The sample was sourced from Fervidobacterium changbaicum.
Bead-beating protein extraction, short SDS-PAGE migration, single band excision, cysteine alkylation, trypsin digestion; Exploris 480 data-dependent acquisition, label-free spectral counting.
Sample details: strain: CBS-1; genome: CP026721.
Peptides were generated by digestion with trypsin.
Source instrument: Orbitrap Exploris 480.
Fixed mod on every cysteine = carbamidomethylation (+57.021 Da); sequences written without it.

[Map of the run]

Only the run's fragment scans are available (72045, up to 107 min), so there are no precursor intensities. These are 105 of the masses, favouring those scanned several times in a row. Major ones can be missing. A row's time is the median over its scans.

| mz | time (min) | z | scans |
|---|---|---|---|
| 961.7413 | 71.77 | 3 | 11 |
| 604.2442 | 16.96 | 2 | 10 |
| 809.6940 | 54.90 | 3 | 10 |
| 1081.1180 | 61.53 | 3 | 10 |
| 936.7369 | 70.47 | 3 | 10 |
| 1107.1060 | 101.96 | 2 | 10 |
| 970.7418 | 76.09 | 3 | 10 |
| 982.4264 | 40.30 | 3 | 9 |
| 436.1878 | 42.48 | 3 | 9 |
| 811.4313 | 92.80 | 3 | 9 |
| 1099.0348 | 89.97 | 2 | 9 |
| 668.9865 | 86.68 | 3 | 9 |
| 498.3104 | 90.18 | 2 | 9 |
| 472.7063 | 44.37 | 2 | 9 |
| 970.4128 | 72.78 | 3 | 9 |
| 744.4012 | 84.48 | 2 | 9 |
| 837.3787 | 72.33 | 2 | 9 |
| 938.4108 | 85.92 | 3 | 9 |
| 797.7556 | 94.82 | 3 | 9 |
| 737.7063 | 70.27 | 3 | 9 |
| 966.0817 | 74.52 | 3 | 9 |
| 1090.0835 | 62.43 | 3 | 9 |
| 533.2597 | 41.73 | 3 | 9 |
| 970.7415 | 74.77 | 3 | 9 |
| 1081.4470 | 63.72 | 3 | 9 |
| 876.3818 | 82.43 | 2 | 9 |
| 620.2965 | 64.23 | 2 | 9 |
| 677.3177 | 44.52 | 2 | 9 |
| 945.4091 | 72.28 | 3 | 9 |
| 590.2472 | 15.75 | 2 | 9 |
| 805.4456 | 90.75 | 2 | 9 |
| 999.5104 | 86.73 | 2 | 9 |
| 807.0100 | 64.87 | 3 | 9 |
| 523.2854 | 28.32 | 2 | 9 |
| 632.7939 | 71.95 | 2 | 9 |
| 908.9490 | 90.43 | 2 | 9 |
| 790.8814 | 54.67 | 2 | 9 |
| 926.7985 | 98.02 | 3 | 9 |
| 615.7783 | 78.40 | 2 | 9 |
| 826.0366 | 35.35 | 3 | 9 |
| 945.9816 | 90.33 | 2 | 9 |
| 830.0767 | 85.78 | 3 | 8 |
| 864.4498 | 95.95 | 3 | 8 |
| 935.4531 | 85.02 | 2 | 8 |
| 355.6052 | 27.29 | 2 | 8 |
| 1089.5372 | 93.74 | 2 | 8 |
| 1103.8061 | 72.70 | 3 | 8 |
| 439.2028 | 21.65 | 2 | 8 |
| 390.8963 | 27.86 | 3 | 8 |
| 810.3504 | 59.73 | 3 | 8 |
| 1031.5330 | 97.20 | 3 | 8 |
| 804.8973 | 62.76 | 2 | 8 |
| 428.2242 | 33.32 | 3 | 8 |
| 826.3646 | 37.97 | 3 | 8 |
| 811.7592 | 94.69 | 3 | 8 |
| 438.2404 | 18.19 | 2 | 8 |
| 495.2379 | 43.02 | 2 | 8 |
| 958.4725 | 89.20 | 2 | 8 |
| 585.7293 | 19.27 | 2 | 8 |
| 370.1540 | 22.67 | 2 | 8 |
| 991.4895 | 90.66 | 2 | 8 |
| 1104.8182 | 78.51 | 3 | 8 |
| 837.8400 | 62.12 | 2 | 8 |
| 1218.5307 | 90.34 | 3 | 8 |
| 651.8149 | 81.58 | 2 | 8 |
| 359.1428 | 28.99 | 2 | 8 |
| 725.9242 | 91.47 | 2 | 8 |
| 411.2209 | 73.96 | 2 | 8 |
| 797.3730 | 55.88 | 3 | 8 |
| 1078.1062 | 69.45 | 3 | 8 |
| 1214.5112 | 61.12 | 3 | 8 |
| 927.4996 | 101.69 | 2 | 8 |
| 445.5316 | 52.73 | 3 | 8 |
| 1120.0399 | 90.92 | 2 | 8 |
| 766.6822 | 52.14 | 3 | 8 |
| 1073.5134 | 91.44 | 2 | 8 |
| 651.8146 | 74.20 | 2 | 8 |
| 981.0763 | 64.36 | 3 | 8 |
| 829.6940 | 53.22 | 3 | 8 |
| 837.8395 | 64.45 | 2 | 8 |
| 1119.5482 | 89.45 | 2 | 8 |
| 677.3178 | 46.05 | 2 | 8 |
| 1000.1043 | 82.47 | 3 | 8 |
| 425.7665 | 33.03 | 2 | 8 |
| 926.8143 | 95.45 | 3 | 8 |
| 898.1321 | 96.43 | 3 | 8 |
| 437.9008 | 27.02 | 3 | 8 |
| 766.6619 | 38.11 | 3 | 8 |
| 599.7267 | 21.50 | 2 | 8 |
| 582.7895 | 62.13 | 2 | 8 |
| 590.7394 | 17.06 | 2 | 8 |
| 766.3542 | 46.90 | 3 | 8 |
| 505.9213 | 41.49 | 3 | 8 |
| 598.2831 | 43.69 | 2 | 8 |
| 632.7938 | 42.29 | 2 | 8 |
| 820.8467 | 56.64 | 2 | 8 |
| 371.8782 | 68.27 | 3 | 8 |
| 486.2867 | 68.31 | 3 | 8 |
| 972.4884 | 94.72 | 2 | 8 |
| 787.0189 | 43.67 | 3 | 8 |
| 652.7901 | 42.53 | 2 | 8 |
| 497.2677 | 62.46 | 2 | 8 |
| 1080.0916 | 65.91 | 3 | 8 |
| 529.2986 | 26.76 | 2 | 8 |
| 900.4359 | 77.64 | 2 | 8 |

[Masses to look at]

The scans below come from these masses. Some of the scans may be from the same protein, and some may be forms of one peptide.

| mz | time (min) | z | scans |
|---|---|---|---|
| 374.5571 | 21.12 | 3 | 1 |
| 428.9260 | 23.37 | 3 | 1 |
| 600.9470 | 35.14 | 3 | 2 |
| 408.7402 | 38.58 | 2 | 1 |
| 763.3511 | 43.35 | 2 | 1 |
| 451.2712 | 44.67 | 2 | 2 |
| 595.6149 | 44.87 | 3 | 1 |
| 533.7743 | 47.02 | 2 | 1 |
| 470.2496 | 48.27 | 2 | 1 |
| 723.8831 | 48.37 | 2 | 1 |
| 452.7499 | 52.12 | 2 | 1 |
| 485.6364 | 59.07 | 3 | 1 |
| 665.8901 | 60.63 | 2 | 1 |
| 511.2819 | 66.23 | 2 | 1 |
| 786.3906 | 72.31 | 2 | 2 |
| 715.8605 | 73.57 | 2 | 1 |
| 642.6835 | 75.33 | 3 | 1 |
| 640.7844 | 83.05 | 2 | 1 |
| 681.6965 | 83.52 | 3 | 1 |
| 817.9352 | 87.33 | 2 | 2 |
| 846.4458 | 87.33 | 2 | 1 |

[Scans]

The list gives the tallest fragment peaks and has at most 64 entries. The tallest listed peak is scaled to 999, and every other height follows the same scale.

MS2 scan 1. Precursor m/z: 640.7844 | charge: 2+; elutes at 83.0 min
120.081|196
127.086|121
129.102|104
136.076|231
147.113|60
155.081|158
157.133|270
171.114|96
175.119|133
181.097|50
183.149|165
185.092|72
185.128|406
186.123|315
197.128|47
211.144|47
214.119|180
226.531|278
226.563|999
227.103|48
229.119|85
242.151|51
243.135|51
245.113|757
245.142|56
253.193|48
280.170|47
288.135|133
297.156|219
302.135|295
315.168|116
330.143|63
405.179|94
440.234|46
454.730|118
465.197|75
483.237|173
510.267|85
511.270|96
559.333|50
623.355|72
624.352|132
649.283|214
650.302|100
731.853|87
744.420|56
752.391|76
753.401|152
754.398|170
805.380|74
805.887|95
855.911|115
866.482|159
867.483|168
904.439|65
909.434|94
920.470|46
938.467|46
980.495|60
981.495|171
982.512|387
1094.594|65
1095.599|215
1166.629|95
Peak identities:
y2: 245.113
a2: 186.123
y3: 302.135
imm Y: 136.076
b3-H2O: 297.156
y6: 649.283
b2: 214.119
b4-H2O: 483.237
b3: 315.168
int PSYG: 405.179
y4: 465.197
y2-H2O: 227.103
Proposed peptide: NVTWMPSYGPE (near certain)
Protein: 2-oxoacid:ferredoxin oxidoreductase subunit gamma (CBS1_01005, A0ABX5QPU9)

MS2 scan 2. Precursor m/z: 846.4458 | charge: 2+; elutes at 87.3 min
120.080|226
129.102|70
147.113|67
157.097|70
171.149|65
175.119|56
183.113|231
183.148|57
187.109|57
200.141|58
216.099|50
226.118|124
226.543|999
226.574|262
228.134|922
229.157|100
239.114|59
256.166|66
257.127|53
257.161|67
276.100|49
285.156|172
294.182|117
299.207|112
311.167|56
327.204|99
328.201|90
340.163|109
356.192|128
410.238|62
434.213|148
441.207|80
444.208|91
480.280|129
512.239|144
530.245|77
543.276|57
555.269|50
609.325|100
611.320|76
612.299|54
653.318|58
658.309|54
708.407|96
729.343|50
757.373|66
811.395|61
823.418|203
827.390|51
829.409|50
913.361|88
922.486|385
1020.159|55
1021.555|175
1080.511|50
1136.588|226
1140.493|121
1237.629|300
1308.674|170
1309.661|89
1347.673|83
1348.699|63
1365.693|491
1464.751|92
Peak identities:
b3: 228.134
y13: 1365.693
y8: 922.486
y11: 1237.629
imm F: 120.080
y10: 1136.588
y7: 823.418
y9: 1021.555
y12: 1308.674
y4: 480.280
y2: 294.182
a4: 299.207
y5: 609.325
b4: 327.204
y14: 1464.751
y13-H2O: 1347.673
y1-H2O: 129.102
int VG: 157.097
y1: 147.113
int VVG: 256.166
a3: 200.141
b8-H2O: 653.318
int SV: 187.109
Proposed peptide: GAVVGATDVVDVESVFK (near certain)
Protein: 2-oxoacid:ferredoxin oxidoreductase subunit gamma (CBS1_01005, A0ABX5QPU9)

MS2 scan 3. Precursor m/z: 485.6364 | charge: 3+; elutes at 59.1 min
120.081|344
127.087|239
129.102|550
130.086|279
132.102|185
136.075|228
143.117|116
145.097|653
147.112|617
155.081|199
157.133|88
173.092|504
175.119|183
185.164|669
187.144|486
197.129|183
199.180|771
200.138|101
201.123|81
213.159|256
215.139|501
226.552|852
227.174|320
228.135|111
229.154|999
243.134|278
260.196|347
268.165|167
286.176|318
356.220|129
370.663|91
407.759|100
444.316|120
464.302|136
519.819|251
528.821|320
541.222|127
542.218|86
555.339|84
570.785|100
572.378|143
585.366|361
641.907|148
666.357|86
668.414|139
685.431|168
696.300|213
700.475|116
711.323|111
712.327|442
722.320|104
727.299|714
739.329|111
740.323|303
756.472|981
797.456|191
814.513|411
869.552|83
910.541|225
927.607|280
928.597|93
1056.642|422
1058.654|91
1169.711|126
Peak identities:
a2: 145.097
y1: 147.112
y1-H2O: 129.102
b2: 173.092
y3++: 187.144
y9: 1056.642
y7: 814.513
y10++: 585.366
y2: 260.196
y9++: 528.821
b3: 286.176
y8: 927.607
y1-NH3: 130.086
y9-H2O++: 519.819
b2-H2O: 155.081
b3-H2O: 268.165
y11++: 641.907
y5: 572.378
y8++: 464.302
int LIE: 356.220
y10: 1169.711
y4: 444.316
y6: 700.475
y7++: 407.759
Proposed peptide: ATLIEINKQAILK (near certain)
Protein: 2-oxoacid:ferredoxin oxidoreductase subunit gamma (CBS1_01005, A0ABX5QPU9)

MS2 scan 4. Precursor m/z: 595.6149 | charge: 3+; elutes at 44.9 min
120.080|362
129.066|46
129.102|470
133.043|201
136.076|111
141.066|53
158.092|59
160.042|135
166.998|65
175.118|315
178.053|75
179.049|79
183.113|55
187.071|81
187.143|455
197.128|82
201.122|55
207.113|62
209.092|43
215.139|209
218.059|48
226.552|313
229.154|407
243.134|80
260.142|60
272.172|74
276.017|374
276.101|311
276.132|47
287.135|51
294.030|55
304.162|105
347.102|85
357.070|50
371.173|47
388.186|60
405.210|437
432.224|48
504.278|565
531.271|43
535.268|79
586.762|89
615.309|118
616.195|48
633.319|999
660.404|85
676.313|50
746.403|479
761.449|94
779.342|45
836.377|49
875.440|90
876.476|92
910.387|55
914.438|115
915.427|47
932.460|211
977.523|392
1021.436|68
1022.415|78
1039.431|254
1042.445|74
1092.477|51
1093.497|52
Peak identities:
y5: 633.319
y4: 504.278
y6: 746.403
y3: 405.210
imm F: 120.080
y1: 175.118
b9: 1039.431
y8: 932.460
int EI-CO: 215.139
imm C(cam): 133.043
y5-H2O: 615.309
y2: 304.162
y7: 875.440
int CGE: 347.102
int GE: 187.071
int EI: 243.134
b4: 535.268
b2: 260.142
y3-NH3: 388.186
y1-NH3: 158.092
b8: 910.387
int VT: 201.122
int VT-H2O: 183.113
y2-NH3: 287.135
b6-NH3: 676.313
int CG: 218.059
int FQ: 276.132
Proposed peptide: MKFQGTCGEIEVTER (near certain)
Protein: Asp23/Gls24 family envelope stress response protein (CBS1_01495, A0AAE5X9X0)

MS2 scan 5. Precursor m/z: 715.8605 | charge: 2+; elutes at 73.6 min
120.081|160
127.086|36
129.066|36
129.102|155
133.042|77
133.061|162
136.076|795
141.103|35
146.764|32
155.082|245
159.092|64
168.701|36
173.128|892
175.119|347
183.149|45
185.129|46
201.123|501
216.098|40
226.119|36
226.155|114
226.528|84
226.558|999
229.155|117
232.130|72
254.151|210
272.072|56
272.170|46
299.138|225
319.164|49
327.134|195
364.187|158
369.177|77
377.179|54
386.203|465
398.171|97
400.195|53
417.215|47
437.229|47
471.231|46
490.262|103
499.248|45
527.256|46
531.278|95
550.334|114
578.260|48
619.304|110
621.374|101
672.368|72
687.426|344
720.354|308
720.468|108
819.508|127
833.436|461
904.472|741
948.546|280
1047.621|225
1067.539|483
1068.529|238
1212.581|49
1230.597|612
Peak identities:
a2: 173.128
imm Y: 136.076
y8: 904.472
y10: 1230.597
b2: 201.123
y9: 1067.539
y7: 833.436
y1: 175.119
y6: 720.354
int YY-CO: 299.138
int YY: 327.134
b3: 364.187
y5: 619.304
y4: 490.262
int YYA: 398.171
y3: 377.179
y10-H2O: 1212.581
int AL: 185.129
Proposed peptide: TVYYALTELSDR (near certain)
Protein: Asp23/Gls24 family envelope stress response protein (CBS1_01495, A0AAE5X9X0)

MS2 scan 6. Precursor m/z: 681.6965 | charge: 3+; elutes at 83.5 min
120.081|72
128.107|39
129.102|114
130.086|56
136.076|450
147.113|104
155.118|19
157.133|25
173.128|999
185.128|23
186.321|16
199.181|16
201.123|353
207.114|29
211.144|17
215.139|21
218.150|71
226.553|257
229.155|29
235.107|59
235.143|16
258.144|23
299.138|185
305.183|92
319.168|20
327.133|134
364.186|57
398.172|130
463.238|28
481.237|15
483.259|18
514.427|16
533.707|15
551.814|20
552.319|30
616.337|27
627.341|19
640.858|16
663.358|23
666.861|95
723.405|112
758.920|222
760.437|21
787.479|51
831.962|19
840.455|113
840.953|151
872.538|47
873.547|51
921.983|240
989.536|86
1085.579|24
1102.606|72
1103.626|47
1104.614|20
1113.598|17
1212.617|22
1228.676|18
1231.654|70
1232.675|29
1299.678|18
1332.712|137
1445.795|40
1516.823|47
Relative to scan 5, this peptide measures about 612.36 Da heavier. The peaks in common include scan 5's b2 and b3. Moved by the same mass: that scan's y1 to 787.479 (y7 here), y3 to 989.536 (y9 here), y5 to 1231.654 (y11 here), y6 to 1332.712 (y12 here), y7 to 1445.795 (y13 here).
Peak identities:
a2: 173.128
imm Y: 136.076
b2: 201.123
y16++: 921.983
y14++: 758.920
int YY-CO: 299.138
y15++ isotope: 840.953
y12: 1332.712
int YY: 327.133
int YYA: 398.172
y1-H2O: 129.102
y15++: 840.455
y13++: 723.405
y1: 147.113
y12++: 666.861
y3: 305.183
y9: 989.536
y2: 218.150
y11: 1231.654
int YA: 235.107
b3: 364.186
y1-NH3: 130.086
y7: 787.479
y14: 1516.823
y13: 1445.795
int YA-CO: 207.114
y11++: 616.337
int AL-CO: 157.133
int VSA: 258.144
int AL: 185.128
int LT: 215.139
y10++: 551.814
Proposed peptide: TVYYALTELSDRLNVSAK (near certain)
Protein: Asp23/Gls24 family envelope stress response protein (CBS1_01495, A0AAE5X9X0)

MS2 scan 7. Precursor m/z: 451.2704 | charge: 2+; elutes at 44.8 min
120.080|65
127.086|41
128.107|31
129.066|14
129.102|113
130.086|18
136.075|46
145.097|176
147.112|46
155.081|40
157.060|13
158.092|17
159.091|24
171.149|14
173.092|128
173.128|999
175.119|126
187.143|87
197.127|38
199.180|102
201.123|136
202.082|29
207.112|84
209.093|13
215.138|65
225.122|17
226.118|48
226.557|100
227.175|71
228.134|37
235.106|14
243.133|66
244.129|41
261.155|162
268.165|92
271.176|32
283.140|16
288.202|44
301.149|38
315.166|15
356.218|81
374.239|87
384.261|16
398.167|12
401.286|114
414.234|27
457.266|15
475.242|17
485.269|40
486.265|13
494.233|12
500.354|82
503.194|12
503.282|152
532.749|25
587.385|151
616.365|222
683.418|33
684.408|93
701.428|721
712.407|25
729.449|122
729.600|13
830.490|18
Relative to scan 3, this peptide measures about 553.36 Da lighter. The peaks in common include scan 3's b2 and y1. Moved by the same mass: that scan's y7 to 261.155 (y2 here), y8 to 374.239 (y3 here), y9 to 503.282 (y4 here), y10 to 616.365 (y5 here).
Peak identities:
y5: 616.365
a2: 145.097
y2: 261.155
y4: 503.282
b2: 173.092
y6: 729.449
y1-H2O: 129.102
b3-H2O: 268.165
y3: 374.239
int LIE: 356.218
y1: 147.112
y2-NH3: 244.129
b2-H2O: 155.081
y4-H2O: 485.269
y1-NH3: 130.086
y7: 830.490
int TLIE: 457.266
Proposed peptide: ATLIEINK (near certain)
Protein: 2-oxoacid:ferredoxin oxidoreductase subunit gamma (CBS1_01005, A0ABX5QPU9)

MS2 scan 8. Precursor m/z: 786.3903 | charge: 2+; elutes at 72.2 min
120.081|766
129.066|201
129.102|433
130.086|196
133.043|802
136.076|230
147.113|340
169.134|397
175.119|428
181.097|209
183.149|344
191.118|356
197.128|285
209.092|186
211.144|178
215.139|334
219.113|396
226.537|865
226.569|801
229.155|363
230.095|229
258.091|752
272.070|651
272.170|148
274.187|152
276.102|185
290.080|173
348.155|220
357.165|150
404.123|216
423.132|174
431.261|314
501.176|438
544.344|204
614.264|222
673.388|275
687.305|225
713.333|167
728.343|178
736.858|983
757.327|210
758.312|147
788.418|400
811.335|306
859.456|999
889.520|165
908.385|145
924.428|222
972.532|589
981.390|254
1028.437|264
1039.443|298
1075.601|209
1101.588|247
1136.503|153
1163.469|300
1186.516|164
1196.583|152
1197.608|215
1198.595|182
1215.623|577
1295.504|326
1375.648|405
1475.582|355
Peak identities:
y8: 859.456
y13++: 736.858
imm C(cam): 133.043
y9: 972.532
y11: 1215.623
int PCNE: 501.176
y1-H2O: 129.102
y12: 1375.648
y7: 788.418
a2: 169.134
y1: 147.113
y4: 431.261
b2: 197.128
y6: 673.388
b9: 1028.437
y10: 1101.588
int PCNEI: 614.264
int CNE: 404.123
y11-H2O: 1197.608
y5: 544.344
y1-NH3: 130.086
y11-NH3: 1198.595
y13-NH3++: 728.343
b6: 713.333
b3: 357.165
Proposed peptide: VPCNEIADELGNLK (near certain)
Protein: 2-oxoacid:ferredoxin oxidoreductase subunit gamma (CBS1_01005, A0ABX5QPU9)

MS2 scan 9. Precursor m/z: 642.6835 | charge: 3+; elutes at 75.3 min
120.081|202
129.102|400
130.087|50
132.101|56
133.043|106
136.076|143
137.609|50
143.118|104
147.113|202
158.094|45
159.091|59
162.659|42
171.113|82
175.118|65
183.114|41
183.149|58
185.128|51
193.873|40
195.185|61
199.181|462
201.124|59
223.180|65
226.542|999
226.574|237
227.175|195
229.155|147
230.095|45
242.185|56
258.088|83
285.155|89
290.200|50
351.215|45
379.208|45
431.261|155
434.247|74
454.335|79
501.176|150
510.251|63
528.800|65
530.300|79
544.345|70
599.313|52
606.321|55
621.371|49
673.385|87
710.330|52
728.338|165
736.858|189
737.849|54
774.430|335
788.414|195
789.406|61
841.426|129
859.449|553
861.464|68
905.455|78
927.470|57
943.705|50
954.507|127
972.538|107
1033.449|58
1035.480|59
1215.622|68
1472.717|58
Compared with scan 8, the neutral mass is about 354.26 Da heavier. The peaks in common include that scan's y4, y5, y6, y7, y8, y9, y11 and y13++.
Peak identities:
y8: 859.449
a2: 199.181
y1-H2O: 129.102
y1: 147.113
b2: 227.175
y7: 788.414
y13++: 736.858
y13-NH3++: 728.338
y4: 431.261
int PCNE: 501.176
b8: 954.507
y9: 972.538
imm C(cam): 133.043
int LGN: 285.155
y6: 673.385
b4: 454.335
y5: 544.345
y11: 1215.622
y13: 1472.717
y2-H2O: 242.185
y11-H2O++: 599.313
y1-NH3: 130.087
Proposed peptide: IIKVPCNEIADELGNLK (near certain)
Protein: 2-oxoacid:ferredoxin oxidoreductase subunit gamma (CBS1_01005, A0ABX5QPU9)

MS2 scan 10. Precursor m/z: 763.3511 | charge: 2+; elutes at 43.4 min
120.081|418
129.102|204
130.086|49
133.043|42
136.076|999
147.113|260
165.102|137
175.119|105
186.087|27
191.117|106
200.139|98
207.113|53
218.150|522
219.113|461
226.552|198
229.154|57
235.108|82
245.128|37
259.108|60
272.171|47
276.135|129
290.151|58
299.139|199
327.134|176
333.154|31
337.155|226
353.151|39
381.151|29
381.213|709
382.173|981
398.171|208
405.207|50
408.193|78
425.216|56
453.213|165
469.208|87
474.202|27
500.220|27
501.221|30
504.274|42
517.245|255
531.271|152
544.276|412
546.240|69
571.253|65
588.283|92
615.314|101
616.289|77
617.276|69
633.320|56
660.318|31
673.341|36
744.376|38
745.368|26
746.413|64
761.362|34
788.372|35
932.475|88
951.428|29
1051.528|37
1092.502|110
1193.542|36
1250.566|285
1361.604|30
Compared with scan 4, this peptide measures about 259.14 Da lighter. Recurring here: scan 4's y1, y3, y4, y5, y6 and y8. Shifted by that mass: that scan's b4 to 276.135 (b2 here).
Peak identities:
imm F: 120.081
y11: 1250.566
b2: 276.135
y9: 1092.502
y1: 175.119
y5-H2O: 615.314
y10-H2O++: 588.283
y8: 932.475
y5-NH3: 616.289
y11-NH3++: 617.276
y6: 746.413
b2-NH3: 259.108
y5: 633.320
y3: 405.207
y4: 504.274
imm C(cam): 133.043
y10: 1193.542
b3: 333.154
y12-NH3: 1361.604
Proposed peptide: FQGTCGEIEVTER (near certain)
Protein: Asp23/Gls24 family envelope stress response protein (CBS1_01495, A0AAE5X9X0)

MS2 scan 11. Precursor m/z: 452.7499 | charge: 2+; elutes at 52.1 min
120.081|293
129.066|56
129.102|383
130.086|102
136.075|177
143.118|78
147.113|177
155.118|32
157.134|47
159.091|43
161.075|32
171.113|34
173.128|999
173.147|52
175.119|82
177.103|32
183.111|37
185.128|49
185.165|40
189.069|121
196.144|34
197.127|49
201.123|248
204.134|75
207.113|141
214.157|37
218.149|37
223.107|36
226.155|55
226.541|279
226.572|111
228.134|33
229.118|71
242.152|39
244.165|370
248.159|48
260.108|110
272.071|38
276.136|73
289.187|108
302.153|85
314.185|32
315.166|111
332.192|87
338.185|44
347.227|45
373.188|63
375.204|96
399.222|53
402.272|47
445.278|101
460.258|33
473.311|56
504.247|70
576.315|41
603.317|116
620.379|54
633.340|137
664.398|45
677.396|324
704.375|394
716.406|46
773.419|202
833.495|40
Peak identities:
a2: 173.128
y7: 704.375
y1-H2O: 129.102
a3: 244.165
b2: 201.123
y1: 147.113
y6: 633.340
int GM: 189.069
y3-NH3: 315.166
int AGM: 260.108
y1-NH3: 130.086
y4: 445.278
y3: 332.192
int GML: 302.153
y2: 204.134
int MLQ: 373.188
int AG: 129.066
int LA: 185.128
int LA-CO: 157.134
y5: 576.315
int LQ: 242.152
b2-H2O: 183.111
int LQ-CO: 214.157
int GM-CO: 161.075
Proposed peptide: SLAGMLQGK (likely) or SLAGMIQGK (long shot)
Protein: 2-oxoacid:ferredoxin oxidoreductase subunit gamma (CBS1_01005, A0ABX5QPU9)

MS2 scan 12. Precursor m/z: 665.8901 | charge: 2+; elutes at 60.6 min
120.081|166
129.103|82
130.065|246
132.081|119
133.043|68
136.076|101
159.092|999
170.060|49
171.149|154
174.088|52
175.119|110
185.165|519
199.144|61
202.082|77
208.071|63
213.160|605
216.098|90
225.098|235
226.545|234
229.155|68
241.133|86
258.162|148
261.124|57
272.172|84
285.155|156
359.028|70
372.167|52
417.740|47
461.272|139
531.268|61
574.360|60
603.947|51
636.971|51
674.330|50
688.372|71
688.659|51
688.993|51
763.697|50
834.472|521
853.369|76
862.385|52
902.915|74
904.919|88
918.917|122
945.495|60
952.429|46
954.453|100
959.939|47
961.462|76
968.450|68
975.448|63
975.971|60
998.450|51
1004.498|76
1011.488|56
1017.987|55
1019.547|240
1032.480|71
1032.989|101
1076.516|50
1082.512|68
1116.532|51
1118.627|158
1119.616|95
Peak identities:
b2: 213.160
y7: 834.472
a2: 185.165
y9: 1019.547
y10: 1118.627
int VGQ: 285.155
y4: 461.272
imm Y: 136.076
y1-H2O: 129.103
int PYLTNV: 688.372
y2-NH3: 229.155
y5: 574.360
y7++: 417.740
Proposed peptide: VLVGQPYLTNVK (very likely)
Protein: Large ribosomal subunit protein bL21 (rplU, A0AAE6CE48)

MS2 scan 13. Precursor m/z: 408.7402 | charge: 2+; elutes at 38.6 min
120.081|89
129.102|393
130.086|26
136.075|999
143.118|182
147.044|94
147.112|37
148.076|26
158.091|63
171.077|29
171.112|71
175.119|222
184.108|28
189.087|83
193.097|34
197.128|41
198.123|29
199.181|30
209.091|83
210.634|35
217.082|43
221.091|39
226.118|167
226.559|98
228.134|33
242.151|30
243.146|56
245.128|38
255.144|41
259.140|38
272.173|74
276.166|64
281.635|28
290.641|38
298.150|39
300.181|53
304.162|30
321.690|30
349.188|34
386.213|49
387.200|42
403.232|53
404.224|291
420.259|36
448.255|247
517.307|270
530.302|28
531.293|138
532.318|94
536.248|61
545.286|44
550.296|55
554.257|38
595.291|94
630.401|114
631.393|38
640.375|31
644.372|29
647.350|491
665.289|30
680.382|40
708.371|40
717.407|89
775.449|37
Peak identities:
a2: 129.102
y1: 175.119
y4: 532.318
imm F: 120.081
y6: 717.407
y2: 272.173
y1-NH3: 158.091
y2-NH3: 255.144
Proposed peptide: VGQFIPR (toss-up)
Protein: Large ribosomal subunit protein bL21 (rplU, A0AAE6CE48), if the peptide is right

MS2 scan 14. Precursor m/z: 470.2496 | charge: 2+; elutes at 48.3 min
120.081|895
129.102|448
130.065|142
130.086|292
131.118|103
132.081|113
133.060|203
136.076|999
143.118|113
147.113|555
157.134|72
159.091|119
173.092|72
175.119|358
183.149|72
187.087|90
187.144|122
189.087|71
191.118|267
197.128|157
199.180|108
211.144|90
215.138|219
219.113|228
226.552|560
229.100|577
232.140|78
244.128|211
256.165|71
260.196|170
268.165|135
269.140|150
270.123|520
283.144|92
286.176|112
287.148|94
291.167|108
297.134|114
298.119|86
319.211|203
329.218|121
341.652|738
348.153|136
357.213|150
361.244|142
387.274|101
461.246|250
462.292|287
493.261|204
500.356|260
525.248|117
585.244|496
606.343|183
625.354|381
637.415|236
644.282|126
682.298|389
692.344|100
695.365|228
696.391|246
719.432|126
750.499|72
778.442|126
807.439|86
Peak identities:
imm Y: 136.076
y1: 147.113
y1-H2O: 129.102
y5: 625.354
y1-NH3: 130.086
y4: 462.292
parent-H2O++: 461.246
y2: 260.196
y3: 361.244
imm W: 159.091
b2-H2O: 297.134
a2: 287.148
b2-NH3: 298.119
Proposed peptide: QWYTTIK (near certain)
Protein: Large ribosomal subunit protein bL21 (rplU, A0AAE6CE48)
Apparently also in the isolation window: FAIITTSGK (2+, m/z 469.27): b2 219.113, y3 291.167, y5 493.261, y6 606.343, y7 719.432

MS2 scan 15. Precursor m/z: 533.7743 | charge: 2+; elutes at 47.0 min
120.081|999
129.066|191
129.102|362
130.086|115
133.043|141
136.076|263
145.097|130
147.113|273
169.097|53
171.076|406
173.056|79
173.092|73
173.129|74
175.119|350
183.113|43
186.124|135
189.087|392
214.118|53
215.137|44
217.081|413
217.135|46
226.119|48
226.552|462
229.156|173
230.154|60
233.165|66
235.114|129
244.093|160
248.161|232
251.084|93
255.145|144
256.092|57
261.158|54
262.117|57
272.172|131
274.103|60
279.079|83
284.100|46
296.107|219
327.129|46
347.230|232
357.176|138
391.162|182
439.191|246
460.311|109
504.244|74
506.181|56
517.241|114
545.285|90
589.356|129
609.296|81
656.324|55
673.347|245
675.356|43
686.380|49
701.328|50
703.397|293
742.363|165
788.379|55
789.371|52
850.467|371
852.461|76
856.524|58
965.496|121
Peak identities:
imm F: 120.081
b2: 217.081
a2: 189.087
y7: 850.467
y1-H2O: 129.102
y6: 703.397
y1: 147.113
y2: 248.161
y3: 347.230
int FNE: 391.162
int NEI: 357.176
y5: 589.356
y8: 965.496
y1-NH3: 130.086
y4: 460.311
int FNEI: 504.244
y2-H2O: 230.154
y6-NH3: 686.380
Proposed peptide: TDFNEIVTK (near certain)

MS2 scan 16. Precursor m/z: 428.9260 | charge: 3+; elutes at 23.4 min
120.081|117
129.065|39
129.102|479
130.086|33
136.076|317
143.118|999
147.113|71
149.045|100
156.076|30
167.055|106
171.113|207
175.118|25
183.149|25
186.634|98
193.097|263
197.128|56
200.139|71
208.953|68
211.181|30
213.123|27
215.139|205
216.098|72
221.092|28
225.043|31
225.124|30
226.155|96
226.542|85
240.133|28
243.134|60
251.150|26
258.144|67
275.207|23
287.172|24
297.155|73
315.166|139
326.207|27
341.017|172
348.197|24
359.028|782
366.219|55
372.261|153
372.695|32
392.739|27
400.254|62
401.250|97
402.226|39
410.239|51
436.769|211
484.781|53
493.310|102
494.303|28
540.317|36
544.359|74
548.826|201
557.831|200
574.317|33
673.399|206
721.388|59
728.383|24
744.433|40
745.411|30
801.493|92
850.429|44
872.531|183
Peak identities:
a2: 143.118
y1-H2O: 129.102
y7++: 436.769
b2: 171.113
y5: 673.399
y9-H2O++: 548.826
y9++: 557.831
y7: 872.531
y8++: 493.310
y6++: 401.250
y6: 801.493
y4: 544.359
y3-NH3++: 200.139
y1: 147.113
y1-NH3: 130.086
y6-NH3++: 392.739
Proposed peptide: GIEIAKEQLRK (near certain)
Protein: 2-oxoacid:ferredoxin oxidoreductase subunit gamma (CBS1_01005, A0ABX5QPU9)
Apparently also in the isolation window: GYTNEFSDPKK (3+, m/z 429.21): b2 221.092, y2 275.207, y3 372.261, y5 574.317, y6 721.388, y7 850.429

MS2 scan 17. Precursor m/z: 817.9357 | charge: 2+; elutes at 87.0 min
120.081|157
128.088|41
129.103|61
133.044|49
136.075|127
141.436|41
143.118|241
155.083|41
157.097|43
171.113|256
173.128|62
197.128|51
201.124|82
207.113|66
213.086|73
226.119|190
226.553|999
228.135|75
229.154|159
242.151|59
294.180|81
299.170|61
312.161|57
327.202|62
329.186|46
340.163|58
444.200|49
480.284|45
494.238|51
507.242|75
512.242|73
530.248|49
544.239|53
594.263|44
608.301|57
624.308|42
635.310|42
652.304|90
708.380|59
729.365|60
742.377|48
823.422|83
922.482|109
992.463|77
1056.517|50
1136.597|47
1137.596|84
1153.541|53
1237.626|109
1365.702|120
Relative to scan 2, the neutral mass is about 57.02 Da lighter. Shared peaks include that scan's y2, y4, y7, y8, y10, y11 and y13. Moved by the same mass: that scan's b3 to 171.113 (b2 here).
Peak identities:
b2: 171.113
a2: 143.118
imm F: 120.081
y13: 1365.702
y11: 1237.626
y8: 922.482
b12-H2O: 1137.596
y7: 823.422
y2: 294.180
int VGA: 228.135
b4: 327.202
y1-H2O: 129.103
y6: 708.380
y10: 1136.597
y4: 480.284
Proposed peptide: AVVGATDVVDVESVFK (near certain)
Protein: 2-oxoacid:ferredoxin oxidoreductase subunit gamma (CBS1_01005, A0ABX5QPU9)

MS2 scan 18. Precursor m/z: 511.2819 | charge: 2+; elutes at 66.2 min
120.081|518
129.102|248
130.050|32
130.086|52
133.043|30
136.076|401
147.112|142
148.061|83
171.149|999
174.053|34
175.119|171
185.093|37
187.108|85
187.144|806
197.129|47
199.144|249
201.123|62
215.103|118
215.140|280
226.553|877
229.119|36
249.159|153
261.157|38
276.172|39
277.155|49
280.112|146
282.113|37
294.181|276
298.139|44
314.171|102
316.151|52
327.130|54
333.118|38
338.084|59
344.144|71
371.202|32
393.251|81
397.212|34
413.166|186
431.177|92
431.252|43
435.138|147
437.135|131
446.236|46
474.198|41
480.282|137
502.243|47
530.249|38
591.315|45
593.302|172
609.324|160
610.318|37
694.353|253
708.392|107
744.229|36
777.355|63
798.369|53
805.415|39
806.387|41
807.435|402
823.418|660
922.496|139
Against scan 17, this peptide measures about 613.31 Da lighter. Recurring here: scan 17's y2, y4, y6, y7 and y8.
Peak identities:
a2: 171.149
y7: 823.418
imm F: 120.081
y2: 294.181
b2: 199.144
y1-H2O: 129.102
y5: 609.324
y1: 147.112
y8: 922.496
y4: 480.282
y6: 708.392
b3: 314.171
int DVES: 431.177
y3: 393.251
int DVE: 344.144
int VES: 316.151
y1-NH3: 130.086
y2-NH3: 277.155
y5-H2O: 591.315
int VES-H2O: 298.139
y7-NH3: 806.387
y2-H2O: 276.172
y7-H2O: 805.415
Proposed peptide: VVDVESVFK (near certain)
Protein: 2-oxoacid:ferredoxin oxidoreductase subunit gamma (CBS1_01005, A0ABX5QPU9)

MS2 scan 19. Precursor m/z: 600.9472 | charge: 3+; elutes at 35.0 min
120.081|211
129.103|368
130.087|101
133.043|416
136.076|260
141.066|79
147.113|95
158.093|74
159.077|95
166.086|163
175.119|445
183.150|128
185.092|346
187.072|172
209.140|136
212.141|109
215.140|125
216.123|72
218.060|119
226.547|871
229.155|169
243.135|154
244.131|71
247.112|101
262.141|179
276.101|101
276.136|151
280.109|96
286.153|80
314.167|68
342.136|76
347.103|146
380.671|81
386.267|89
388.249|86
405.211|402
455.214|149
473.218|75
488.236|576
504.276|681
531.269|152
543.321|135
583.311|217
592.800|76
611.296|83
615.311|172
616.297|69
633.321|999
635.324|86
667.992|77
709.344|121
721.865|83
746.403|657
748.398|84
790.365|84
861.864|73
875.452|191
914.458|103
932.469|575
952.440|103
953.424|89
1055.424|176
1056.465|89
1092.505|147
Relative to scan 4, the neutral mass is about 16.00 Da heavier. Recurring here: scan 4's y1, y3, y4, y5, y6, y7 and y8. Moved by the same mass: scan 4's b2 to 276.136, b9 to 1055.424.
Peak identities:
y5: 633.321
y4: 504.276
y6: 746.403
y8: 932.469
y1: 175.119
imm C(cam): 133.043
y3: 405.211
imm F: 120.081
y7: 875.452
b9: 1055.424
y5-H2O: 615.311
int GE: 187.072
int EI: 243.135
b2: 276.136
y9: 1092.505
int CGE: 347.103
int EI-CO: 215.140
b6: 709.344
int CG: 218.060
b2-CH4SO: 212.141
y8-H2O: 914.458
int GT: 159.077
y2-H2O: 286.153
int GT-H2O: 141.066
y1-NH3: 158.093
y4-NH3++: 244.131
y5-NH3: 616.297
Proposed peptide: M[Oxidation]KFQGTCGEIEVTER (near certain)
Protein: Asp23/Gls24 family envelope stress response protein (CBS1_01495, A0AAE5X9X0)

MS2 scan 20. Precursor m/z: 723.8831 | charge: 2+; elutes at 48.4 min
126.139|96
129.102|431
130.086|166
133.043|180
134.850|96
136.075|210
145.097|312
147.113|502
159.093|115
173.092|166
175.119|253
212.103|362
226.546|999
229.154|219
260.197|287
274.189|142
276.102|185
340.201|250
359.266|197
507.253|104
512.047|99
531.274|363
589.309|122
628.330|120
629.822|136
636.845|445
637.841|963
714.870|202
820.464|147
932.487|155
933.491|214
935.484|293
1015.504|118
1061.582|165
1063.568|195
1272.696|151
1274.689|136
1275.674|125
Peak identities: nothing assigned
Proposed peptide: none found

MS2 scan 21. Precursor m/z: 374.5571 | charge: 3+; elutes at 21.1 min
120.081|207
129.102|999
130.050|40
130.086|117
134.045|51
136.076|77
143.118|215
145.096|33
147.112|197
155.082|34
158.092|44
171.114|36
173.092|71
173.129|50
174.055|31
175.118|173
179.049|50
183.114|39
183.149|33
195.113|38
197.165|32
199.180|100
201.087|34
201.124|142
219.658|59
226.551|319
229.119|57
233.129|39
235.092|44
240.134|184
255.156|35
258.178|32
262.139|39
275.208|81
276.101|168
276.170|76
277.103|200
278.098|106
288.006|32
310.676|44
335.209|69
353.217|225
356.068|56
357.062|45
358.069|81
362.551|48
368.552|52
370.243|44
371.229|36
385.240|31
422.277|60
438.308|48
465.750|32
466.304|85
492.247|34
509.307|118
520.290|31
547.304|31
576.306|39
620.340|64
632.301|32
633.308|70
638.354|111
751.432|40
Peak identities:
y1-H2O: 129.102
b3-H2O: 353.217
imm F: 120.081
y1: 147.112
b2-H2O: 240.134
y4: 509.307
y1-NH3: 130.086
y5: 638.354
b4-H2O: 466.304
y2: 275.208
y5-H2O: 620.340
y3: 422.277
parent-H2O+++: 368.552
y5-H2O++: 310.676
y6: 751.432
b3: 371.229
y4++: 255.156
int ESFK: 492.247
y2-NH3: 258.178
Proposed peptide: EKIIESFKK (near certain)
Protein: Asp23/Gls24 family envelope stress response protein (CBS1_01495, A0AAE5X9X0)

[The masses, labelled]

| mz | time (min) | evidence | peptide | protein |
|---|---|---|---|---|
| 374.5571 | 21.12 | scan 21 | EKIIESFKK | Asp23/Gls24 family envelope stress response protein (A0AAE5X9X0) |
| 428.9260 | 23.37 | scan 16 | GIEIAKEQLRK | 2-oxoacid:ferredoxin oxidoreductase subunit gamma (A0ABX5QPU9) |
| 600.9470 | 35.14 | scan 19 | M[Oxidation]KFQGTCGEIEVTER | Asp23/Gls24 family envelope stress response protein (A0AAE5X9X0) |
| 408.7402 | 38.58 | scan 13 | VGQFIPR (uncertain) | rplU, if the peptide is right |
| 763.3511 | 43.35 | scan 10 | FQGTCGEIEVTER | Asp23/Gls24 family envelope stress response protein (A0AAE5X9X0) |
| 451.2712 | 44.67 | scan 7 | ATLIEINK | 2-oxoacid:ferredoxin oxidoreductase subunit gamma (A0ABX5QPU9) |
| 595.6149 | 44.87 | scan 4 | MKFQGTCGEIEVTER | Asp23/Gls24 family envelope stress response protein (A0AAE5X9X0) |
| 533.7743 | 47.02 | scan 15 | TDFNEIVTK | - |
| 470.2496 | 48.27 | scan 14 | QWYTTIK | rplU |
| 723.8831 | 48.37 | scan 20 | not assigned | - |
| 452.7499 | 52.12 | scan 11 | SLAGMLQGK (I or L uncertain) | 2-oxoacid:ferredoxin oxidoreductase subunit gamma (A0ABX5QPU9) |
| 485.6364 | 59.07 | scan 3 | ATLIEINKQAILK | 2-oxoacid:ferredoxin oxidoreductase subunit gamma (A0ABX5QPU9) |
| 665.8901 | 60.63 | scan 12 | VLVGQPYLTNVK | rplU |
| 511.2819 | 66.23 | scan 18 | VVDVESVFK | 2-oxoacid:ferredoxin oxidoreductase subunit gamma (A0ABX5QPU9) |
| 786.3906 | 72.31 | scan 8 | VPCNEIADELGNLK | 2-oxoacid:ferredoxin oxidoreductase subunit gamma (A0ABX5QPU9) |
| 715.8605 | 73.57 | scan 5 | TVYYALTELSDR | Asp23/Gls24 family envelope stress response protein (A0AAE5X9X0) |
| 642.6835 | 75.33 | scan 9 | IIKVPCNEIADELGNLK | 2-oxoacid:ferredoxin oxidoreductase subunit gamma (A0ABX5QPU9) |
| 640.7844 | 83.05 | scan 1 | NVTWMPSYGPE | 2-oxoacid:ferredoxin oxidoreductase subunit gamma (A0ABX5QPU9) |
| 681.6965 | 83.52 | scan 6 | TVYYALTELSDRLNVSAK | Asp23/Gls24 family envelope stress response protein (A0AAE5X9X0) |
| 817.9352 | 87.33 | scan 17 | AVVGATDVVDVESVFK | 2-oxoacid:ferredoxin oxidoreductase subunit gamma (A0ABX5QPU9) |
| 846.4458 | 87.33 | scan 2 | GAVVGATDVVDVESVFK | 2-oxoacid:ferredoxin oxidoreductase subunit gamma (A0ABX5QPU9) |

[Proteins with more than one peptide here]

- Scans 1, 2, 3, 7, 8, 9, 11, 16, 17 and 18: 10 peptides of 2-oxoacid:ferredoxin oxidoreductase subunit gamma (CBS1_01005, A0ABX5QPU9). These scans cover residues 23-42, 109-125, 133-149 and 160-183 of its 183 residues.
- Scans 4, 5, 6, 10, 19 and 21: 5 peptides of Asp23/Gls24 family envelope stress response protein (CBS1_01495, A0AAE5X9X0). These scans cover residues 6-20, 25-42 and 91-99 of its 116 residues.
- Scans 12 and 14: 2 peptides of Large ribosomal subunit protein bL21 (rplU, A0AAE6CE48). These scans cover residues 48-59 and 92-98 of its 105 residues. Scan 13 may belong here too.